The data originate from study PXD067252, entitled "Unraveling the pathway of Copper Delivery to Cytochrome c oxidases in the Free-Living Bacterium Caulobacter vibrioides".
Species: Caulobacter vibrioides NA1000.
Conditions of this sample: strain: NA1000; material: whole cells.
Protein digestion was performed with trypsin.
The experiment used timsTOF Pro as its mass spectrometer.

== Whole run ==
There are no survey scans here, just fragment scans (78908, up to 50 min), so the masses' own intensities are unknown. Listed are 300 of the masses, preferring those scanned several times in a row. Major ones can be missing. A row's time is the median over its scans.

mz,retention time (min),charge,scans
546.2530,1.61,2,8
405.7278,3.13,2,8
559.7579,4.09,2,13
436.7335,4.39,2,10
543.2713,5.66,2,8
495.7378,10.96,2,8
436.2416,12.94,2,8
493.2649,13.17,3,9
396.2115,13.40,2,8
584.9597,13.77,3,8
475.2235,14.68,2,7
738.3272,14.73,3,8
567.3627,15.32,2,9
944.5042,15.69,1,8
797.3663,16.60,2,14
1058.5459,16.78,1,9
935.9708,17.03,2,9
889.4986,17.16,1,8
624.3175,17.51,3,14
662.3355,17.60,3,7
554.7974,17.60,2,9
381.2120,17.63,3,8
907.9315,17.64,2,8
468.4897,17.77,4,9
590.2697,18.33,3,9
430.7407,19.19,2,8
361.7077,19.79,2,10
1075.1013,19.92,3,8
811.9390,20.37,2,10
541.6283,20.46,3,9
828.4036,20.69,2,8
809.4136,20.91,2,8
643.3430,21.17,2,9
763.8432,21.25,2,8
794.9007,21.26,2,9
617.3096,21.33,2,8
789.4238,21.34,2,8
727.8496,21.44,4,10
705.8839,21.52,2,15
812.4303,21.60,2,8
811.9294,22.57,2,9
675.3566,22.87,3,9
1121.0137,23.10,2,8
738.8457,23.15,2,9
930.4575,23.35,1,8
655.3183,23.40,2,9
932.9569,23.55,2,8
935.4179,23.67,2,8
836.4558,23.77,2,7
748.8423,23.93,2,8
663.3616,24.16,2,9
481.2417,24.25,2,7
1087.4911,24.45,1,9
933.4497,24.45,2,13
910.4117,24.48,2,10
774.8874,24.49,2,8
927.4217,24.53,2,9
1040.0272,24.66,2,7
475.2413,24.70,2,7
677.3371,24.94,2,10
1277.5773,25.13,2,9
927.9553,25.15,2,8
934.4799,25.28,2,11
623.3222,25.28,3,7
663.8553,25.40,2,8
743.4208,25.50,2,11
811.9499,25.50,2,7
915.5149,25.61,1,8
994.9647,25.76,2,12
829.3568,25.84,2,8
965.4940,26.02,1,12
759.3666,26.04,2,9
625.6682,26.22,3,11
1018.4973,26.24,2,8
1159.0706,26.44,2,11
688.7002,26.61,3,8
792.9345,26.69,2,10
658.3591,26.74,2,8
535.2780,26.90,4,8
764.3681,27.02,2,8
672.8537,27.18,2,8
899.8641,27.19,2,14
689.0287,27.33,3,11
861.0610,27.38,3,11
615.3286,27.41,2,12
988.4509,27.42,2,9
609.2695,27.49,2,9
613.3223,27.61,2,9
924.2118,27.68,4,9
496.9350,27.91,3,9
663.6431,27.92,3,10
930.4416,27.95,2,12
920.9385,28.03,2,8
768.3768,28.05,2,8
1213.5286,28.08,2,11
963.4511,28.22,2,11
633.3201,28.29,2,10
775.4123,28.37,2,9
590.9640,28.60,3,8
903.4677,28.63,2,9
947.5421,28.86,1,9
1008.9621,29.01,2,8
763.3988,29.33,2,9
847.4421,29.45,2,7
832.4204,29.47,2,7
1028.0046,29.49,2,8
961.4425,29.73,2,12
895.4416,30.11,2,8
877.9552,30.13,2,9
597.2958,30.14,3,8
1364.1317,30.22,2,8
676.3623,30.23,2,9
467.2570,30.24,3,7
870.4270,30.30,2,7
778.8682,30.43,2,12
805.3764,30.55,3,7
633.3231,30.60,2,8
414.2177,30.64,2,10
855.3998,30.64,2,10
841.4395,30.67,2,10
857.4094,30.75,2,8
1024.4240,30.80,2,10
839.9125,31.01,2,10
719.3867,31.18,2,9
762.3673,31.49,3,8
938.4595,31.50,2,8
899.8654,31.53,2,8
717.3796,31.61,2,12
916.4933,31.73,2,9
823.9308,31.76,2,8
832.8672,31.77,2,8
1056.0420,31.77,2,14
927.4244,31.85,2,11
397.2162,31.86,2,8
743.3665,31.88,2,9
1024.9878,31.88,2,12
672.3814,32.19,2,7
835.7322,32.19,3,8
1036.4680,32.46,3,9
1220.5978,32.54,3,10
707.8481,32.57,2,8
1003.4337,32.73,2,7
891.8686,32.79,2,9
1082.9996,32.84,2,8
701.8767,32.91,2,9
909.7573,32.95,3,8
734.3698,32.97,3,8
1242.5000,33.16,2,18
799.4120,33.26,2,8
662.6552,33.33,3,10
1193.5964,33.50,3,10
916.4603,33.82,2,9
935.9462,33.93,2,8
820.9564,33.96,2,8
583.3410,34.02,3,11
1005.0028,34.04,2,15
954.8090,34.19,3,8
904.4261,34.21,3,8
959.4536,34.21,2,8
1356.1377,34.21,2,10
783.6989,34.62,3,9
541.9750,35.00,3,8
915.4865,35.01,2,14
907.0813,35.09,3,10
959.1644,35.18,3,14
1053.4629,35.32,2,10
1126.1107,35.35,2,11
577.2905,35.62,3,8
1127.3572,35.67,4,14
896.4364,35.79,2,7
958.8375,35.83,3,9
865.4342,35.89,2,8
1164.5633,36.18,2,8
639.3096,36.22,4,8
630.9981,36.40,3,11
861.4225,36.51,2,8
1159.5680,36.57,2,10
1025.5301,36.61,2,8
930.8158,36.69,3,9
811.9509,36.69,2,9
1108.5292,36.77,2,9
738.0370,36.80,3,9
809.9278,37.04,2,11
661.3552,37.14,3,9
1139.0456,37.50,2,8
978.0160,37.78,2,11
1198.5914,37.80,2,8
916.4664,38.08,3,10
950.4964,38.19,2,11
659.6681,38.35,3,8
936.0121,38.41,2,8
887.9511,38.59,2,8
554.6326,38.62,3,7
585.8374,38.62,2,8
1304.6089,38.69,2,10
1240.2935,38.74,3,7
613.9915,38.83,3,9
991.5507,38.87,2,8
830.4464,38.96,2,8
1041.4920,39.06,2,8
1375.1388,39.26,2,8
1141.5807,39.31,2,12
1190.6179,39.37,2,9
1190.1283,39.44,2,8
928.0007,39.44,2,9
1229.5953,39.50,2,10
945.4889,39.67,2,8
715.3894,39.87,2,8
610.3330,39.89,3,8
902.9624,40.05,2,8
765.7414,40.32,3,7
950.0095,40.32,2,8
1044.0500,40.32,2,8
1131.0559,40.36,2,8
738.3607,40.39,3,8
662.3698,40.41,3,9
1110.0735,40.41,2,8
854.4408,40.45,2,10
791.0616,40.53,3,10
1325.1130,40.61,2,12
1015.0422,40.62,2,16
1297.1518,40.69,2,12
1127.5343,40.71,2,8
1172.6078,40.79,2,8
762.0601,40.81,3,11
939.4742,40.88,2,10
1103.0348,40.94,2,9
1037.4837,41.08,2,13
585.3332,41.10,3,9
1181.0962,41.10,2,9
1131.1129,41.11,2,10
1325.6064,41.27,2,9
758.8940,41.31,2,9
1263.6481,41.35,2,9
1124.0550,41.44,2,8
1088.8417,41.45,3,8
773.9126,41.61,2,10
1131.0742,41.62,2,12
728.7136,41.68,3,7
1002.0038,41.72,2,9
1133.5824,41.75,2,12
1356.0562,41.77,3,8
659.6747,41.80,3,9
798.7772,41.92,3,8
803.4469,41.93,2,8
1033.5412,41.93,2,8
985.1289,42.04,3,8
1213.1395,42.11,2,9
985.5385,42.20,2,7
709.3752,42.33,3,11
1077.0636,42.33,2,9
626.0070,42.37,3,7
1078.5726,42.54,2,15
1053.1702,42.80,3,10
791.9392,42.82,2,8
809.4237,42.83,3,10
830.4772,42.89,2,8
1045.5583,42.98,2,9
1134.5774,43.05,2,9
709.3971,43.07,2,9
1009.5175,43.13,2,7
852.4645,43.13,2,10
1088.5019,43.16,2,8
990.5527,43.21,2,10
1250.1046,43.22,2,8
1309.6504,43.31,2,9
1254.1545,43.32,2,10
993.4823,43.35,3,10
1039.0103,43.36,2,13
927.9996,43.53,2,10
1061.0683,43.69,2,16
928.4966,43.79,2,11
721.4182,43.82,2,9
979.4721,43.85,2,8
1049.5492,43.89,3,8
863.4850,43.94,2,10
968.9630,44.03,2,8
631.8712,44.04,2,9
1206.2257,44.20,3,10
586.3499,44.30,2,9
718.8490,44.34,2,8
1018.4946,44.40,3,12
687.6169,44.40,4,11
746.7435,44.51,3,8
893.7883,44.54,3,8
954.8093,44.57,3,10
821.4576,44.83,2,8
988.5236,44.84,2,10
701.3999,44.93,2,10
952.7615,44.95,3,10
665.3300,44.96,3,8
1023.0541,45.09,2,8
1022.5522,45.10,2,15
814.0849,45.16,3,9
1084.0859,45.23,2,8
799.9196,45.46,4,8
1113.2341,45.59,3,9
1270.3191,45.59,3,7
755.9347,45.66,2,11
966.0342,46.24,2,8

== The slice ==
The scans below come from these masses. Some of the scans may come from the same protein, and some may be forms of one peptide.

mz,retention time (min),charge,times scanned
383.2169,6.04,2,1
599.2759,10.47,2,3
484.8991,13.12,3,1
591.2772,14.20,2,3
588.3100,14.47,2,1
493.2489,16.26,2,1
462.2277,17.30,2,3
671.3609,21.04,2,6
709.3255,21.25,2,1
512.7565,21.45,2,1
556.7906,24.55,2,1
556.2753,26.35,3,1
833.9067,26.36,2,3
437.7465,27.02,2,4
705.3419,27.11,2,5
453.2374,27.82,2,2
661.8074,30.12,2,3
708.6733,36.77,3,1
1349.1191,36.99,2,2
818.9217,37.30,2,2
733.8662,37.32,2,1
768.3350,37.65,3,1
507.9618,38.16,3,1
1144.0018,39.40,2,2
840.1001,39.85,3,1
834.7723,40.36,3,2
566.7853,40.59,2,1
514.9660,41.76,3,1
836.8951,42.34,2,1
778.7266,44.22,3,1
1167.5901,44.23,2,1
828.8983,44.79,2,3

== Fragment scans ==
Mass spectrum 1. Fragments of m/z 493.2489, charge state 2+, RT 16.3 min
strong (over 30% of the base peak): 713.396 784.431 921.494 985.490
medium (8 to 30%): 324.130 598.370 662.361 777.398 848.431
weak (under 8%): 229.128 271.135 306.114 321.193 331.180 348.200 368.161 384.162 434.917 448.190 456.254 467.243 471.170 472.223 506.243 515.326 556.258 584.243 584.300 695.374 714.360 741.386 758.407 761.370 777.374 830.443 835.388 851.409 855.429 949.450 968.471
Matched peaks: prec = 985.490; y7-CH4SO = 784.431; y6-CH4SO = 713.396; y7 = 848.431; y6 = 777.398; y5-CH4SO = 598.370; b3 = 324.130; y5 = 662.361; b3-H2O = 306.114; y4 = 515.326; a5 = 556.258; b4 = 471.170; b5 = 584.243
Leading candidate: HADM(ox)LINR
Reliability: 99%
Source protein: Bacterioferritin (CCNA_03371, A0A0H3CC54)

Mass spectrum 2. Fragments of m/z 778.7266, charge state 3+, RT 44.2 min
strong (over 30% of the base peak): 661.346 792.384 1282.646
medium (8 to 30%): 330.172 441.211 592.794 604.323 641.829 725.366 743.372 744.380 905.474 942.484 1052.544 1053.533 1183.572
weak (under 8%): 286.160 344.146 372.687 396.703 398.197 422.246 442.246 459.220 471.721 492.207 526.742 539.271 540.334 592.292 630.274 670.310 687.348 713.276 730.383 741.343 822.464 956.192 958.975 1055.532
Matched peaks: y7 = 792.384; y6 = 661.346; b14 = 1282.646; b13 = 1183.572; y21-H2O^2+ = 1053.533; y9 = 1052.544; int. PTGGQ = 441.211; y8 = 905.474; y5 = 604.323; b8-H2O = 725.366; b8 = 743.372; y7^2+ = 396.703; b12 = 1055.532
Leading candidate: LPGGGPYTPTGGQVFIMGNAMLR
Reliability: 90%
Source protein: Multifunctional fatty acid oxidation complex subunit alpha FadJ (CCNA_00074, A0A0H3C4F3)

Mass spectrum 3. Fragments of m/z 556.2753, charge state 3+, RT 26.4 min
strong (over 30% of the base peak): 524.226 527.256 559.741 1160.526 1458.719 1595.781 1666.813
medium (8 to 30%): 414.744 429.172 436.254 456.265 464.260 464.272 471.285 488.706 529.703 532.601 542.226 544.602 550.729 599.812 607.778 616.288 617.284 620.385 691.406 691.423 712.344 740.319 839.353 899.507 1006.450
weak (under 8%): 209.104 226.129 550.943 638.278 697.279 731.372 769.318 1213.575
Matched peaks: prec = 1666.813; b10^2+ = 524.226; y15 = 1595.781; y14 = 1458.719; b11^2+ = 559.741; y7 = 691.406; y15^3+ = 532.601; b9^2+ = 488.706; y8^2+ = 414.744; b11-H2O^2+ = 550.729; b12^2+ = 616.288; y6 = 620.385; b8 = 839.353; b12-NH3^2+ = 607.778; y9 = 899.507; int. NEQG = 429.172; y4 = 436.254; y12-NH3^2+ = 599.812; b2 = 209.104; b12-H2O = 1213.575
Leading candidate: AHNEQGMAHAAIAFAK
Reliability: 99%
Source protein: Myo-inositol catabolism protein IolD (iolD, A0A0H3C735)

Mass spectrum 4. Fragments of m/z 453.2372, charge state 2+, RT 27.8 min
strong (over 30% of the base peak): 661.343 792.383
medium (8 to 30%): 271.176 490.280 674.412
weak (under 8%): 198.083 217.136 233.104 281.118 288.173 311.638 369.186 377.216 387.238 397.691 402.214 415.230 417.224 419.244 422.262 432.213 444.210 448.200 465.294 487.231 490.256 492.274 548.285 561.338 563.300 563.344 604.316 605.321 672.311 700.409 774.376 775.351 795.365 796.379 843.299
Against scan 2, this peptide measures about 1428.70 Da lighter. The peaks in common include scan 2's y5, y6 and y7.
Matched peaks: y6 = 661.343; y7 = 792.383; y4 = 490.280; y2-NH3 = 271.176; a2 = 217.136; y3 = 419.244; y3-NH3 = 402.214; y7-NH3 = 775.351; y5 = 604.316; b5 = 487.231
Leading candidate: IMGNAMLR
Reliability: 99%
Source protein: Multifunctional fatty acid oxidation complex subunit alpha FadJ (CCNA_00074, A0A0H3C4F3)

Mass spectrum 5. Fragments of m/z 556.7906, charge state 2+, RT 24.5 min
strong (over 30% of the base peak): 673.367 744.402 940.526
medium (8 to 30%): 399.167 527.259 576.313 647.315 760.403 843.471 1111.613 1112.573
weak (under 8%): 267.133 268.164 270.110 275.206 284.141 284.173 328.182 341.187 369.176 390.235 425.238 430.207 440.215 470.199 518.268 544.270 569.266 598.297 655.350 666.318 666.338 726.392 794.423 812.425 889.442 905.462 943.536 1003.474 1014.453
Matched peaks: y8 = 940.526; y6 = 744.402; y5 = 673.367; prec = 1112.573; y7 = 843.471; int. PWD = 399.167; int. PWDK = 527.259; y4 = 576.313; int. PVA = 268.164; y2 = 275.206; y5-H2O^2+ = 328.182; b3 = 270.110; b5 = 440.215; b4 = 369.176; y6-H2O = 726.392; y3 = 390.235; int. PW = 284.141; y5-H2O = 655.350; int. WDK = 430.207
Leading candidate: GDPVAPWDKK
Reliability: 99%
Source protein: Multifunctional fatty acid oxidation complex subunit alpha FadJ (CCNA_00074, A0A0H3C4F3)

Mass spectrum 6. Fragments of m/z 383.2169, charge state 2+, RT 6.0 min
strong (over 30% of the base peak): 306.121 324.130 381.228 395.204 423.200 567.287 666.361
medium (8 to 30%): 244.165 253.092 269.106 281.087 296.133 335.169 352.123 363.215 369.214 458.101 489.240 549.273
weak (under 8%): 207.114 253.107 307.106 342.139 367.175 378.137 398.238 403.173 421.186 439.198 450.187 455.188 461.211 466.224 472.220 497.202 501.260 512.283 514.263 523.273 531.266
Matched peaks: int. ADH = 324.130; y5 = 567.287; y6 = 666.361; int. VADH = 423.200; y3 = 381.228; y5-H2O = 549.273; y3-H2O = 363.215; y2 = 244.165; int. ADHP = 421.186
Leading candidate: VVADHPK
Reliability: 98%
Source protein: Multifunctional fatty acid oxidation complex subunit alpha FadJ (CCNA_00074, A0A0H3C4F3)

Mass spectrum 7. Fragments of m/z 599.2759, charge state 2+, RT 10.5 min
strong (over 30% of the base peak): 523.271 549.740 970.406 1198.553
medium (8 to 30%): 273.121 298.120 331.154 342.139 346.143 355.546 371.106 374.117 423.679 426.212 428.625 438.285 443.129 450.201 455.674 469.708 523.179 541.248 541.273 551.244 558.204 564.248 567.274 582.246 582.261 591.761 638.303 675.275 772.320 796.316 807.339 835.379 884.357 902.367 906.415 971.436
Matched peaks: y8 = 970.406; y4 = 523.271; y9^2+ = 549.740; prec-CH4SO^2+ = 567.274; y5 = 638.303; y7-CH4SO = 835.379; y3 = 426.212; y7^2+ = 450.201; b6 = 675.275; y8-CH4SO = 906.415; b7 = 772.320
Leading candidate: VQANM(ox)DPNHR
Reliability: 99%
Source protein: Peptide chain release factor 3 (prfC, A0A0H3C769)

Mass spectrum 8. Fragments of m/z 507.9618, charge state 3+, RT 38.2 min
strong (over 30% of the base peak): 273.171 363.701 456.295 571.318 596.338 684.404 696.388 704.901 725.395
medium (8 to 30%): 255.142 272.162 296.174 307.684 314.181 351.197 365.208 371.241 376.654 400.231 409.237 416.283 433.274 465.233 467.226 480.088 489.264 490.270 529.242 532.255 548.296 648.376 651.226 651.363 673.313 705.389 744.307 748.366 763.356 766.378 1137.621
Matched peaks: y5 = 571.318; y6 = 684.404; y4 = 456.295; b6 = 725.395; y12^2+ = 704.901; y12-NH3^2+ = 696.388; b3 = 371.241; y2-NH3 = 255.142; b10 = 1137.621
Leading candidate: ITRPEQILDALPR
Reliability: 99%
Source protein: Myo-inositol catabolism protein IolD (iolD, A0A0H3C735)

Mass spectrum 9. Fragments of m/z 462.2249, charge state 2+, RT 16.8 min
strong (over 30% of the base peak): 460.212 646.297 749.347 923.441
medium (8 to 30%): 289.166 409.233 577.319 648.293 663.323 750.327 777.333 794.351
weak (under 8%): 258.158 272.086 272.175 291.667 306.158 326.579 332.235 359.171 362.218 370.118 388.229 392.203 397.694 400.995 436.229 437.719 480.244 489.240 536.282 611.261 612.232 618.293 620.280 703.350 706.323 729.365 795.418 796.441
Matched peaks: b4 = 460.212; prec = 923.441; b5 = 646.297; b6 = 777.333; y5-H2O = 648.293; b2 = 258.158
Leading candidate: TRSDWMK
Reliability: 80%
Close rivals: something unlisted 20%
Source protein: Peptide chain release factor 3 (prfC, A0A0H3C769), if the peptide is right

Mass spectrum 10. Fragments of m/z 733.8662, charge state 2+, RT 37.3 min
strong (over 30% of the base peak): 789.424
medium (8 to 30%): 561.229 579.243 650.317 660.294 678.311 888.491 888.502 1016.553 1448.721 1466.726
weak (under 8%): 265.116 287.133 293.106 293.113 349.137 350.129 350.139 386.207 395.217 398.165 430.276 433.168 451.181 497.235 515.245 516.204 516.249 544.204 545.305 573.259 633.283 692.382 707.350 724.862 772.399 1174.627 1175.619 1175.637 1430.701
Matched peaks: y7 = 789.424; b6 = 678.311; prec = 1466.726; y9 = 1016.553; a6 = 650.317; y8 = 888.491; b6-H2O = 660.294; b5 = 579.243; b5-H2O = 561.229; y4 = 430.276; int. GTQ = 287.133; b4-H2O = 433.168; b4 = 451.181; a2 = 265.116; prec-H2O^2+ = 724.862; y7-NH3 = 772.399; y5 = 545.305; y6 = 692.382; b2 = 293.113; y7^2+ = 395.217; b3 = 350.139; y11 13C = 1175.637; y11 = 1174.627; y7-H2O^2+ = 386.207
Leading candidate: YEGTQVPFDAAIR
Reliability: 99%
Source protein: Multifunctional fatty acid oxidation complex subunit alpha FadJ (CCNA_00074, A0A0H3C4F3)

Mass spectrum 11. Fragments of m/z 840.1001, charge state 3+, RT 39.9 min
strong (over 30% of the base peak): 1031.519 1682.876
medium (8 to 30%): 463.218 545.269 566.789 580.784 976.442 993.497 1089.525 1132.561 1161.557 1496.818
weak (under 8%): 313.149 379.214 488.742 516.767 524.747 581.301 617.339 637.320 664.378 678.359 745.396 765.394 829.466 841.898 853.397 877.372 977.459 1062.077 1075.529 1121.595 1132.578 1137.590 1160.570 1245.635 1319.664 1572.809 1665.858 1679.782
Matched peaks: y9 = 1031.519; b11^2+ = 580.784; b10 = 1089.525; b9 = 976.442; b10^2+ = 545.269; y10^2+ = 566.789; y10 = 1132.561; y11 = 1245.635; b12^2+ = 637.320; b11 = 1160.570; b8 = 877.372; b3-CH4SO = 313.149; y5 = 617.339
Leading candidate: M(ox)TQDKADAVLALITPTTDYAHVK
Reliability: 90%
Source protein: Multifunctional fatty acid oxidation complex subunit alpha FadJ (CCNA_00074, A0A0H3C4F3)

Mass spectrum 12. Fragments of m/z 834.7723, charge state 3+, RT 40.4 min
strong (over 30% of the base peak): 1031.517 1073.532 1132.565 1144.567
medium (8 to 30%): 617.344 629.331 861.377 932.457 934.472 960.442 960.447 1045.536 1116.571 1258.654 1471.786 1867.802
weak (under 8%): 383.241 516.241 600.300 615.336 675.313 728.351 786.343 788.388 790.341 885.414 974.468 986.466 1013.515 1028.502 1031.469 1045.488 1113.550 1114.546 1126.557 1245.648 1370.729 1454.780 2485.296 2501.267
Compared with scan 11, this peptide measures about 15.98 Da lighter. Shared peaks include scan 11's y5, y9, y10 and y11. Moved by the same mass, divided by the ion's charge: scan 11's b8 to 861.377, b9 to 960.447, b10 to 1073.532, b11 to 1144.567, b12^2+ to 629.331.
Matched peaks: y9 = 1031.517; b11 = 1144.567; y10 = 1132.565; b10 = 1073.532; b14 = 1471.786; b9 = 960.447; y5 = 617.344; b12^2+ = 629.331; b8 = 861.377; a10 = 1045.536; a9 = 932.457; y8 = 934.472; a11 = 1116.571; b13 = 1370.729; y9-H2O = 1013.515; y11 = 1245.648; y10-H2O = 1114.546; b6 = 675.313; y3 = 383.241; b11-H2O = 1126.557; b7 = 790.341
Leading candidate: MTQDKADAVLALITPTTDYAHVK
Reliability: 99%
Source protein: Multifunctional fatty acid oxidation complex subunit alpha FadJ (CCNA_00074, A0A0H3C4F3)

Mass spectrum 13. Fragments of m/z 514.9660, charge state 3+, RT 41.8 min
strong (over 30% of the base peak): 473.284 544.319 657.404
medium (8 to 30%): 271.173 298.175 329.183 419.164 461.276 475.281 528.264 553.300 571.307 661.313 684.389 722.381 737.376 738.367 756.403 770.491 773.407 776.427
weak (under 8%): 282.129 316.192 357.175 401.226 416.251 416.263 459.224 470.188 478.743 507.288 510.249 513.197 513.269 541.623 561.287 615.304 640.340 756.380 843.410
Matched peaks: y7 = 657.404; y6 = 544.319; y5 = 473.284; b5-H2O = 528.264; b7 = 773.407; y8 = 770.491; b3-H2O = 298.175; y2-NH3 = 271.173; int. ENI = 357.175; y4 = 416.263; b7-NH3 = 756.380; b3 = 316.192
Leading candidate: TTLTENILLAGGAIR
Reliability: 90%
Source protein: Peptide chain release factor 3 (prfC, A0A0H3C769)

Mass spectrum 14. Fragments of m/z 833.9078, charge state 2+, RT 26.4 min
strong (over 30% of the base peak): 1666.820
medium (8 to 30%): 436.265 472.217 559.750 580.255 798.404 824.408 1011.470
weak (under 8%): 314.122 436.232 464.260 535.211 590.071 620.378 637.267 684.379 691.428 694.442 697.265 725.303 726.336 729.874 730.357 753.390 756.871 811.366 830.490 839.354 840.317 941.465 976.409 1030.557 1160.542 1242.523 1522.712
Same neutral mass as scan 3, at another charge and at about the same time. Shared peaks include that scan's b8, b11^2+, y4 and y6.
Matched peaks: prec = 1666.820; b11^2+ = 559.750; b5 = 580.255; y4 = 436.265; y15^2+ = 798.404; y7 = 691.428; y14^2+ = 729.874; b9 = 976.409; b6 = 637.267; b8 = 839.354; y6 = 620.378; y10 = 1030.557
Leading candidate: AHNEQGMAHAAIAFAK
Reliability: 99%
Source protein: Myo-inositol catabolism protein IolD (iolD, A0A0H3C735)

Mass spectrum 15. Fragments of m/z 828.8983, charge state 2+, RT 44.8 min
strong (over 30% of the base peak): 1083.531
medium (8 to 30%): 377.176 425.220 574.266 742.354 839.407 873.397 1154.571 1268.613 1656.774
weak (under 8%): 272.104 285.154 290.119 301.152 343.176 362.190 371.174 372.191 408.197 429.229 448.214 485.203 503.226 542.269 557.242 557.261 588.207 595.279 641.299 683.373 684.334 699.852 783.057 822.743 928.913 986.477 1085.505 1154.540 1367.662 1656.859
Matched peaks: y9 = 1083.531; y7 = 873.397; b6 = 574.266; y3 = 377.176; y11 = 1268.613; y6 = 742.354; y10 = 1154.571; int. SVNA = 372.191; y5 = 595.279; b3 = 290.119; y8 = 986.477; b6-NH3 = 557.242; b4-H2O = 371.174; int. VNA = 285.154; y4 = 448.214; y9^2+ = 542.269; b3-H2O = 272.104; b5 = 503.226; b13 = 1367.662; y12^2+ = 684.334; int. SVN = 301.152
Leading candidate: AMSVNAPIMFFASDR
Reliability: 99%
Source protein: Peptide chain release factor 3 (prfC, A0A0H3C769)

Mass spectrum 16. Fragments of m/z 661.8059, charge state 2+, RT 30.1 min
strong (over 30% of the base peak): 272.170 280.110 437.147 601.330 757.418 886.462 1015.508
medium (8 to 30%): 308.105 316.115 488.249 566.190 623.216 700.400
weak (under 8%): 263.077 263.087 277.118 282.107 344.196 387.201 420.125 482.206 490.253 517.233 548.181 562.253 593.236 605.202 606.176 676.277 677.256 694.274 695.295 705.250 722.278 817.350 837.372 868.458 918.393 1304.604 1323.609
Matched peaks: y2 = 272.170; y7 = 757.418; a2 = 280.110; y5 = 601.330; y9 = 1015.508; b3 = 437.147; y8 = 886.462; b4 = 566.190; y4 = 488.249; b5 = 623.216; b2 = 308.105; y6 = 700.400; int. EEG = 316.115; b6 = 722.278; y3 = 387.201; b5-H2O = 605.202; y8-H2O = 868.458; b7-H2O = 817.350; int. FE = 277.118; b4-H2O = 548.181; b8-H2O = 918.393
Leading candidate: C(cam)FEEGVITDPR
Reliability: 99%
Source protein: Multifunctional fatty acid oxidation complex subunit alpha FadJ (CCNA_00074, A0A0H3C4F3)

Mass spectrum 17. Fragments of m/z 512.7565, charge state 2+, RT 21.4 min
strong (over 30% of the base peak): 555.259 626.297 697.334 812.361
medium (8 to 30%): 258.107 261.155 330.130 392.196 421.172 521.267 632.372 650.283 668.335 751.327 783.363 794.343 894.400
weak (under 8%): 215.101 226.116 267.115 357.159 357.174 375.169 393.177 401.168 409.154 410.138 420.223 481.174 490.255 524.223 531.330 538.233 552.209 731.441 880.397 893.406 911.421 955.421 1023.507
Matched peaks: y7 = 783.363; y6 = 668.335; y5 = 521.267; y8-NH3 = 894.400; y8 = 911.421; b3 = 357.174; y8-H2O = 893.406; y4 = 420.223
Leading candidate: LQDFTTGSR
Reliability: 99%
Source protein: Myo-inositol catabolism protein IolD (iolD, A0A0H3C735)

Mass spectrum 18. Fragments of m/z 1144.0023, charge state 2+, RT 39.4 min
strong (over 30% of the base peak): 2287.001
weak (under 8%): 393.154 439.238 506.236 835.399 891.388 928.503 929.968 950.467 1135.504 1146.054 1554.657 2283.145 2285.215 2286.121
Matched peaks: prec = 2287.001; b3 = 393.154; y3 = 439.238; y15^2+ = 891.388; b4 = 506.236; b7 = 835.399; prec-NH3^2+ = 1135.504
Leading candidate: MFNLLDTPGHEDFSEDTYR
Reliability: 60%
Close rivals: something unlisted 40%
Source protein: Peptide chain release factor 3 (prfC, A0A0H3C769), if the peptide is right

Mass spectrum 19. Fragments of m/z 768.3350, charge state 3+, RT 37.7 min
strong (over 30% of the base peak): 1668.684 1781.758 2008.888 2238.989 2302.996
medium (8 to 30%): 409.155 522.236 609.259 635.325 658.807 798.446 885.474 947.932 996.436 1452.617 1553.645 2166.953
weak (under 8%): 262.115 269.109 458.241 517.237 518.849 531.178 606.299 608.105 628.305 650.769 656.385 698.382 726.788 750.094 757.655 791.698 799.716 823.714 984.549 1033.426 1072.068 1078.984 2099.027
Matched peaks: prec = 2302.996; y17 = 2008.888; y15 = 1781.758; y14 = 1668.684; y12 = 1452.617; y13 = 1553.645; b3 = 409.155; y16^2+ = 947.932; b4 = 522.236; y17-NH3^2+ = 996.436; b5 = 635.325; b4-CH4SO = 458.241
Leading candidate: M(ox)FNLLDTPGHEDFSEDTYR
Reliability: 90%
Source protein: Peptide chain release factor 3 (prfC, A0A0H3C769)

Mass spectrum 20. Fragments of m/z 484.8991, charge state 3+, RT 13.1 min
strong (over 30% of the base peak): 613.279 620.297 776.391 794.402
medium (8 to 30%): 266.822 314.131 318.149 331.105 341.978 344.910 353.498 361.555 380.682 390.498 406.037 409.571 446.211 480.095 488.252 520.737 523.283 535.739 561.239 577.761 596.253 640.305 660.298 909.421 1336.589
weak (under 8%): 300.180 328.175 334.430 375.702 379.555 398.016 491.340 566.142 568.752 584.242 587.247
Matched peaks: y6 = 794.402; y10^2+ = 613.279; y6-H2O = 776.391; y11-NH3 = 1336.589; y7 = 909.421; y8^2+ = 520.737; y7-H2O^2+ = 446.211; y9^2+ = 577.761; y9-H2O^2+ = 568.752
Leading candidate: VQANMDPNHRDR
Reliability: 90%
Source protein: Peptide chain release factor 3 (prfC, A0A0H3C769)

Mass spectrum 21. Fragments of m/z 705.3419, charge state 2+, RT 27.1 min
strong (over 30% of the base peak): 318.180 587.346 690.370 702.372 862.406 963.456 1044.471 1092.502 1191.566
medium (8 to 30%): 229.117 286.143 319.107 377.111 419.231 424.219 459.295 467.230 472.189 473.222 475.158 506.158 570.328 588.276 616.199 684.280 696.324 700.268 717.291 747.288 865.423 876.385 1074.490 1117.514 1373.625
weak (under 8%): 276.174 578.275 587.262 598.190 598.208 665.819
Matched peaks: y8 = 963.456; y9 = 1092.502; y7 = 862.406; y5 = 587.346; b3 = 318.180; y10 = 1191.566; y6 = 702.372; y9-H2O = 1074.490; prec-H2O^2+ = 696.324; int. TC(cam)D = 377.111; y5-NH3 = 570.328; y4 = 459.295; int. ETC(cam)D = 506.158; b10-H2O = 1117.514; int. VE = 229.117; y8-H2O^2+ = 473.222
Leading candidate: AFVETC(cam)DQLAQK
Reliability: 99%
Source protein: Multifunctional fatty acid oxidation complex subunit alpha FadJ (CCNA_00074, A0A0H3C4F3)

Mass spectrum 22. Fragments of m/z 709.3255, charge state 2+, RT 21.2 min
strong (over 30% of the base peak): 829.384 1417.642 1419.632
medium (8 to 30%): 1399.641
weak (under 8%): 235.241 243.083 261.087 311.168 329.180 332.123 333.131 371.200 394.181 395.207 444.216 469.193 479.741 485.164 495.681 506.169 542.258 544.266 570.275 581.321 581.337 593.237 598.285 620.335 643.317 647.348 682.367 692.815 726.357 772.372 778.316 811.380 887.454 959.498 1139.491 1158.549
Matched peaks: prec = 1417.642; y7 = 829.384; b2 = 261.087; y10-H2O^2+ = 570.275; b2-H2O = 243.083; y3 = 395.207; y7-H2O = 811.380; y5 = 643.317; b3 = 332.123; y6 = 772.372
Leading candidate: EMAEKGETFYGR
Reliability: 99%
Source protein: Multifunctional fatty acid oxidation complex subunit alpha FadJ (CCNA_00074, A0A0H3C4F3)

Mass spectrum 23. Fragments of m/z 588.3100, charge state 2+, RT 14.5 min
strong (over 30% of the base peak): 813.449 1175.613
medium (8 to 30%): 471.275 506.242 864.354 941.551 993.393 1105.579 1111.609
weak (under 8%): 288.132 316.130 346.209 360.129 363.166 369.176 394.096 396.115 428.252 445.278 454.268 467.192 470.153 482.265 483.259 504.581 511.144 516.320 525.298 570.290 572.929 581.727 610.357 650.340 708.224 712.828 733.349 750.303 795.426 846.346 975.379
Matched peaks: prec = 1175.613; y8 = 813.449; y9 = 941.551; y9^2+ = 471.275; b10-H2O^2+ = 506.242; y8-H2O = 795.426; y4 = 445.278; y5 = 516.320; int. PAEAL = 482.265; b3 = 363.166; y4-NH3 = 428.252; int. PAEA = 369.176
Leading candidate: SM(ox)KPAEALANK
Reliability: 90%
Source protein: Multifunctional fatty acid oxidation complex subunit alpha FadJ (CCNA_00074, A0A0H3C4F3)

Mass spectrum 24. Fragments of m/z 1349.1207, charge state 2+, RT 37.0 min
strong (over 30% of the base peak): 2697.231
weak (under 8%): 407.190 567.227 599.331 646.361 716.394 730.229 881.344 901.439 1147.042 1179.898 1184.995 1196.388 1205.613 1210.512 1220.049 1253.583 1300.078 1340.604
Matched peaks: prec = 2697.231; y8 = 716.394; b4 = 407.190; b9 = 881.344; b5 = 567.227; prec-NH3^2+ = 1340.604
Leading candidate: TTGFC(cam)AGADLGELGGGGGM(ox)AGGAAGGEAALK
Reliability: 60%
Close rivals: something unlisted 40%
Source protein: Multifunctional fatty acid oxidation complex subunit alpha FadJ (CCNA_00074, A0A0H3C4F3), if the peptide is right

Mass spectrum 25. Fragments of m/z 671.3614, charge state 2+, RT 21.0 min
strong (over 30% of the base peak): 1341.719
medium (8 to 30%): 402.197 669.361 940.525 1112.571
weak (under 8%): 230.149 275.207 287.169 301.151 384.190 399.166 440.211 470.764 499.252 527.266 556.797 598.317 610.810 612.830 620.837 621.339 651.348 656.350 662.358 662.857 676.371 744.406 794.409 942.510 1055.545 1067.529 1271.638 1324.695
Relative to scan 5, this peptide measures about 229.14 Da heavier. Shared peaks include scan 5's y2, y6 and y8. Moved by the same mass: scan 5's b3 to 499.252 (b5 here), b4 to 598.317 (b6 here), b5 to 669.361 (b7 here).
Matched peaks: prec = 1341.719; y8 = 940.525; b4 = 402.197; y10 = 1112.571; b7 = 669.361; b6 = 598.317; y6 = 744.406; y11^2+ 13C = 621.339; y2 = 275.207; prec-NH3^2+ = 662.857; prec-H2O^2+ = 662.358; b2 = 230.149; b10 = 1067.529; y11^2+ = 620.837; int. KGD = 301.151; y10^2+ = 556.797; int. PWD = 399.166; b4-H2O = 384.190; b3 = 287.169; y8^2+ = 470.764; b5 = 499.252; y9 = 1055.545; b7-H2O = 651.348; y5-NH3 = 656.350
Leading candidate: TKGDPVAPWDKK
Reliability: 99%
Source protein: Multifunctional fatty acid oxidation complex subunit alpha FadJ (CCNA_00074, A0A0H3C4F3)

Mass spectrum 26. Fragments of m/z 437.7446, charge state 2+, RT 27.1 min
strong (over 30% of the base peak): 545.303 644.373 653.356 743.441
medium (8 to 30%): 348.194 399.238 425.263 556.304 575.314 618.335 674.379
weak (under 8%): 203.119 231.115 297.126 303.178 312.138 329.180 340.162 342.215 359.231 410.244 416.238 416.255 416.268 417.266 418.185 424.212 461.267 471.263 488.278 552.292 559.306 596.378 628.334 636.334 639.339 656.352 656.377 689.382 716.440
Matched peaks: y5 = 644.373; y4 = 545.303; y6 = 743.441; y3-NH3 = 399.238; y3 = 416.268; y2 = 303.178; b2 = 231.115; a2 = 203.119
Leading candidate: MVVELQR
Reliability: 99%
Source protein: Multifunctional fatty acid oxidation complex subunit alpha FadJ (CCNA_00074, A0A0H3C4F3)

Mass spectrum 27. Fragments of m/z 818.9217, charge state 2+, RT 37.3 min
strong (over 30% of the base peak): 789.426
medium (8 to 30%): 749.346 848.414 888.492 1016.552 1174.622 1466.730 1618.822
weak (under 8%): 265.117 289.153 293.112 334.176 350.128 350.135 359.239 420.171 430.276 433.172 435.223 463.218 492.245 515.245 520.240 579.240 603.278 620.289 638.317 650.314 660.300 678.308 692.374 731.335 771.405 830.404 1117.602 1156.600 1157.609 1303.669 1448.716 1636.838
Relative to scan 10, this peptide measures about 170.11 Da heavier. Recurring here: scan 10's y4, y6, y7, y8, y9 and y11. Shifted by that mass: that scan's b2 to 463.218 (b4 here), b3 to 520.240 (b5 here), b5 to 749.346 (b7 here), b6 to 848.414 (b8 here).
Matched peaks: y7 = 789.426; y8 = 888.492; b8 = 848.414; y11 = 1174.622; b7 = 749.346; y13 = 1466.730; y9 = 1016.552; b3 = 334.176; b8-H2O = 830.404; int. YE = 293.112; b4 = 463.218; y12 = 1303.669; b7-H2O = 731.335; y10 = 1117.602; y4 = 430.276; b6-H2O = 603.278; y13-H2O = 1448.716; prec = 1636.838; b5 = 520.240; int. YEG = 350.135; a4 = 435.223; y3 = 359.239; y6 = 692.374; a5 = 492.245; y11-H2O 13C = 1157.609; int. YE-CO = 265.117; y11-H2O = 1156.600
Leading candidate: AVYEGTQVPFDAAIR
Reliability: 99%
Source protein: Multifunctional fatty acid oxidation complex subunit alpha FadJ (CCNA_00074, A0A0H3C4F3)

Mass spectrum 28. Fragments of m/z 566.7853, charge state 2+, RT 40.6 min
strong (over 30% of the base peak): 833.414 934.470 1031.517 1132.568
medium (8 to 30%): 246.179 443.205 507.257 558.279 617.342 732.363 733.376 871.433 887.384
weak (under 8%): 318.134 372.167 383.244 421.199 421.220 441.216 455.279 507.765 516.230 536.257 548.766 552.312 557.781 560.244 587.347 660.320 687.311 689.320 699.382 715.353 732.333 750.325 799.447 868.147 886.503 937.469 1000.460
Relative to scan 12, the neutral mass is about 1369.74 Da lighter. The peaks in common include that scan's y3, y5, y8 and y9.
Matched peaks: y9 = 1031.517; y8 = 934.470; prec = 1132.568; y7 = 833.414; b8 = 887.384; y6 = 732.363; y5 = 617.342; y2 = 246.179; y9-H2O^2+ = 507.257; prec-NH3^2+ = 558.279; int. YAH = 372.167; b7-H2O = 732.333; b7 = 750.325; b5 = 516.230; y6-NH3 = 715.353; prec-H2O^2+ = 557.781; y3 = 383.244
Leading candidate: TPTTDYAHVK
Reliability: 99%
Source protein: Multifunctional fatty acid oxidation complex subunit alpha FadJ (CCNA_00074, A0A0H3C4F3)

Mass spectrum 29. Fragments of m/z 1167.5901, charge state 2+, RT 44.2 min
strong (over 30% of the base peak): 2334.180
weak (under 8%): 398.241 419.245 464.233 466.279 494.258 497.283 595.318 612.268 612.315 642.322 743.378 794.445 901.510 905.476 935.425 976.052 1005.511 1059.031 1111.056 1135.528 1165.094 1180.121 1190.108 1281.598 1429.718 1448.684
Matched peaks: prec = 2334.180; y22^2+ = 1111.056; y3 = 419.245; b8 = 743.378; b7 = 642.322; b15 = 1429.718; y19^2+ = 1005.511; y8 = 905.476
Leading candidate: LPGGGPYTPTGGQVFIMGNAMLR
Reliability: 90%
Source protein: Multifunctional fatty acid oxidation complex subunit alpha FadJ (CCNA_00074, A0A0H3C4F3)

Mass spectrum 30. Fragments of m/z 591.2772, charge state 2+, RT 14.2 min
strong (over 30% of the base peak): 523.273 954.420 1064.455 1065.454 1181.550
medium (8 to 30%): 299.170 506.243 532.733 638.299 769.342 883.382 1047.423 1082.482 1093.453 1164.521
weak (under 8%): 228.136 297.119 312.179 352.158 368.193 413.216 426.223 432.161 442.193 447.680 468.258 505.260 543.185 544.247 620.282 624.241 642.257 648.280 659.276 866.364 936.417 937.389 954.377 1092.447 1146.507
Compared with scan 7, the neutral mass is about 16.00 Da lighter. Shared peaks include scan 7's y3, y4 and y5. Shifted by that mass, divided by the ion's charge: that scan's b6 to 659.276, y7^2+ to 442.193, y8 to 954.420.
Matched peaks: y4 = 523.273; y8 = 954.420; prec = 1181.550; y9-H2O = 1064.455; y9-NH3 = 1065.454; y7 = 883.382; y9 = 1082.482; y5 = 638.299; y9-H2O^2+ = 532.733; y6 = 769.342; y4-NH3 = 506.243; b3 = 299.170; b2 = 228.136; b6 = 659.276; y2 = 312.179; b5 = 544.247; b4 = 413.216; y8-H2O = 936.417; y8-NH3 = 937.389; b6-NH3 = 642.257; y3 = 426.223; y7-NH3 = 866.364; y4-H2O = 505.260; y5-H2O = 620.282; y7^2+ = 442.193
Leading candidate: VQANMDPNHR
Reliability: 99%
Source protein: Peptide chain release factor 3 (prfC, A0A0H3C769)

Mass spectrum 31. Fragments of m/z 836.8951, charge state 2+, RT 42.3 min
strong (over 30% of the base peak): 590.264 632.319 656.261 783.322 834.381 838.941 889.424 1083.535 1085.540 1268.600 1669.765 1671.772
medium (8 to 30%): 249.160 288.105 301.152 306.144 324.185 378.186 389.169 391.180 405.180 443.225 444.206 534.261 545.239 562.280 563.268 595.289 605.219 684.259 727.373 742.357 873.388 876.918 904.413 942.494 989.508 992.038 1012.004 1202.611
Against scan 15, this peptide measures about 15.99 Da heavier. The peaks in common include that scan's y5, y6, y7, y9 and y11. Moved by the same mass: that scan's b6 to 590.264.
Matched peaks: b6 = 590.264; y9 = 1083.535; y11 = 1268.600; int. SVN = 301.152; y5 = 595.289; b4 = 405.180; y7 = 873.388; int. FAS = 306.144; y6 = 742.357; b3-H2O = 288.105
Leading candidate: AM(ox)SVNAPIMFFASDR
Reliability: 90%
Source protein: Peptide chain release factor 3 (prfC, A0A0H3C769)

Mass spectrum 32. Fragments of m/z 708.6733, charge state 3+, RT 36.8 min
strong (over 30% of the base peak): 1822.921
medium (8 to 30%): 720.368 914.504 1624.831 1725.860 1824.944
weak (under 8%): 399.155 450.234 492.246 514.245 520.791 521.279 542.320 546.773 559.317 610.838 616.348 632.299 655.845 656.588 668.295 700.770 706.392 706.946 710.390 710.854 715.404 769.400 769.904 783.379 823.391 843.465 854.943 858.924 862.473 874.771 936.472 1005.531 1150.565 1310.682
Matched peaks: no ion series assigned
Leading candidate: not identified

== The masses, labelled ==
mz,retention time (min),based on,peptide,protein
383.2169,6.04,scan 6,VVADHPK,Multifunctional fatty acid oxidation complex subunit alpha FadJ (A0A0H3C4F3)
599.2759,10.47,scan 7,VQANM(ox)DPNHR,prfC
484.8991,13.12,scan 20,VQANMDPNHRDR,prfC
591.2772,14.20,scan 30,VQANMDPNHR,prfC
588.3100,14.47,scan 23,SM(ox)KPAEALANK,Multifunctional fatty acid oxidation complex subunit alpha FadJ (A0A0H3C4F3)
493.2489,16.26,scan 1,HADM(ox)LINR,Bacterioferritin (A0A0H3CC54)
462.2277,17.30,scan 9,TRSDWMK (uncertain),"prfC, if the peptide is right"
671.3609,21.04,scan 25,TKGDPVAPWDKK,Multifunctional fatty acid oxidation complex subunit alpha FadJ (A0A0H3C4F3)
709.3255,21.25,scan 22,EMAEKGETFYGR,Multifunctional fatty acid oxidation complex subunit alpha FadJ (A0A0H3C4F3)
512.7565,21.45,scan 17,LQDFTTGSR,iolD
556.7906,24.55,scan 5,GDPVAPWDKK,Multifunctional fatty acid oxidation complex subunit alpha FadJ (A0A0H3C4F3)
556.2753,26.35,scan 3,AHNEQGMAHAAIAFAK,iolD
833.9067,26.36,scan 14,AHNEQGMAHAAIAFAK,iolD
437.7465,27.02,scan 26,MVVELQR,Multifunctional fatty acid oxidation complex subunit alpha FadJ (A0A0H3C4F3)
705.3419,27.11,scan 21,AFVETC(cam)DQLAQK,Multifunctional fatty acid oxidation complex subunit alpha FadJ (A0A0H3C4F3)
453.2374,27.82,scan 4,IMGNAMLR,Multifunctional fatty acid oxidation complex subunit alpha FadJ (A0A0H3C4F3)
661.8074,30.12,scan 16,C(cam)FEEGVITDPR,Multifunctional fatty acid oxidation complex subunit alpha FadJ (A0A0H3C4F3)
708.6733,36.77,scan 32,unknown,-
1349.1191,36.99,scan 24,TTGFC(cam)AGADLGELGGGGGM(ox)AGGAAGGEAALK (uncertain),"Multifunctional fatty acid oxidation complex subunit alpha FadJ (A0A0H3C4F3), if the peptide is right"
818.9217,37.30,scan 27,AVYEGTQVPFDAAIR,Multifunctional fatty acid oxidation complex subunit alpha FadJ (A0A0H3C4F3)
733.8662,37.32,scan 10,YEGTQVPFDAAIR,Multifunctional fatty acid oxidation complex subunit alpha FadJ (A0A0H3C4F3)
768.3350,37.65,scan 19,M(ox)FNLLDTPGHEDFSEDTYR,prfC
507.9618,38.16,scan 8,ITRPEQILDALPR,iolD
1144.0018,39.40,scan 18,MFNLLDTPGHEDFSEDTYR (uncertain),"prfC, if the peptide is right"
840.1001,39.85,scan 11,M(ox)TQDKADAVLALITPTTDYAHVK,Multifunctional fatty acid oxidation complex subunit alpha FadJ (A0A0H3C4F3)
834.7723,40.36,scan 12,MTQDKADAVLALITPTTDYAHVK,Multifunctional fatty acid oxidation complex subunit alpha FadJ (A0A0H3C4F3)
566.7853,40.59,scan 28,TPTTDYAHVK,Multifunctional fatty acid oxidation complex subunit alpha FadJ (A0A0H3C4F3)
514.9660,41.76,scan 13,TTLTENILLAGGAIR,prfC
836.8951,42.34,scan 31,AM(ox)SVNAPIMFFASDR,prfC
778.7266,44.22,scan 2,LPGGGPYTPTGGQVFIMGNAMLR,Multifunctional fatty acid oxidation complex subunit alpha FadJ (A0A0H3C4F3)
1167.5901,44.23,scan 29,LPGGGPYTPTGGQVFIMGNAMLR,Multifunctional fatty acid oxidation complex subunit alpha FadJ (A0A0H3C4F3)
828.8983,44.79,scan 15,AMSVNAPIMFFASDR,prfC

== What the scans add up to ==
- Scans 2, 4, 5, 6, 10, 11, 12, 16, 21, 22, 23, 25, 26, 27, 28 and 29: 14 peptides of Multifunctional fatty acid oxidation complex subunit alpha FadJ (CCNA_00074, A0A0H3C4F3). These scans cover residues 135-141, 181-191, 212-223, 227-249, 265-279, 379-401, 585-591, 649-659, 689-700 and 713-724 of its 733 residues. Scan 24 may belong here too.
- Scans 3, 8, 14 and 17: 3 peptides of Myo-inositol catabolism protein IolD (iolD, A0A0H3C735). These scans cover residues 62-77, 156-168 and 306-314 of its 614 residues.
- Scans 7, 13, 15, 19, 20, 30 and 31: 5 peptides of Peptide chain release factor 3 (prfC, A0A0H3C769). These scans cover residues 26-40, 82-100, 308-319 and 344-358 of its 534 residues. Scans 9 and 18 may belong here too.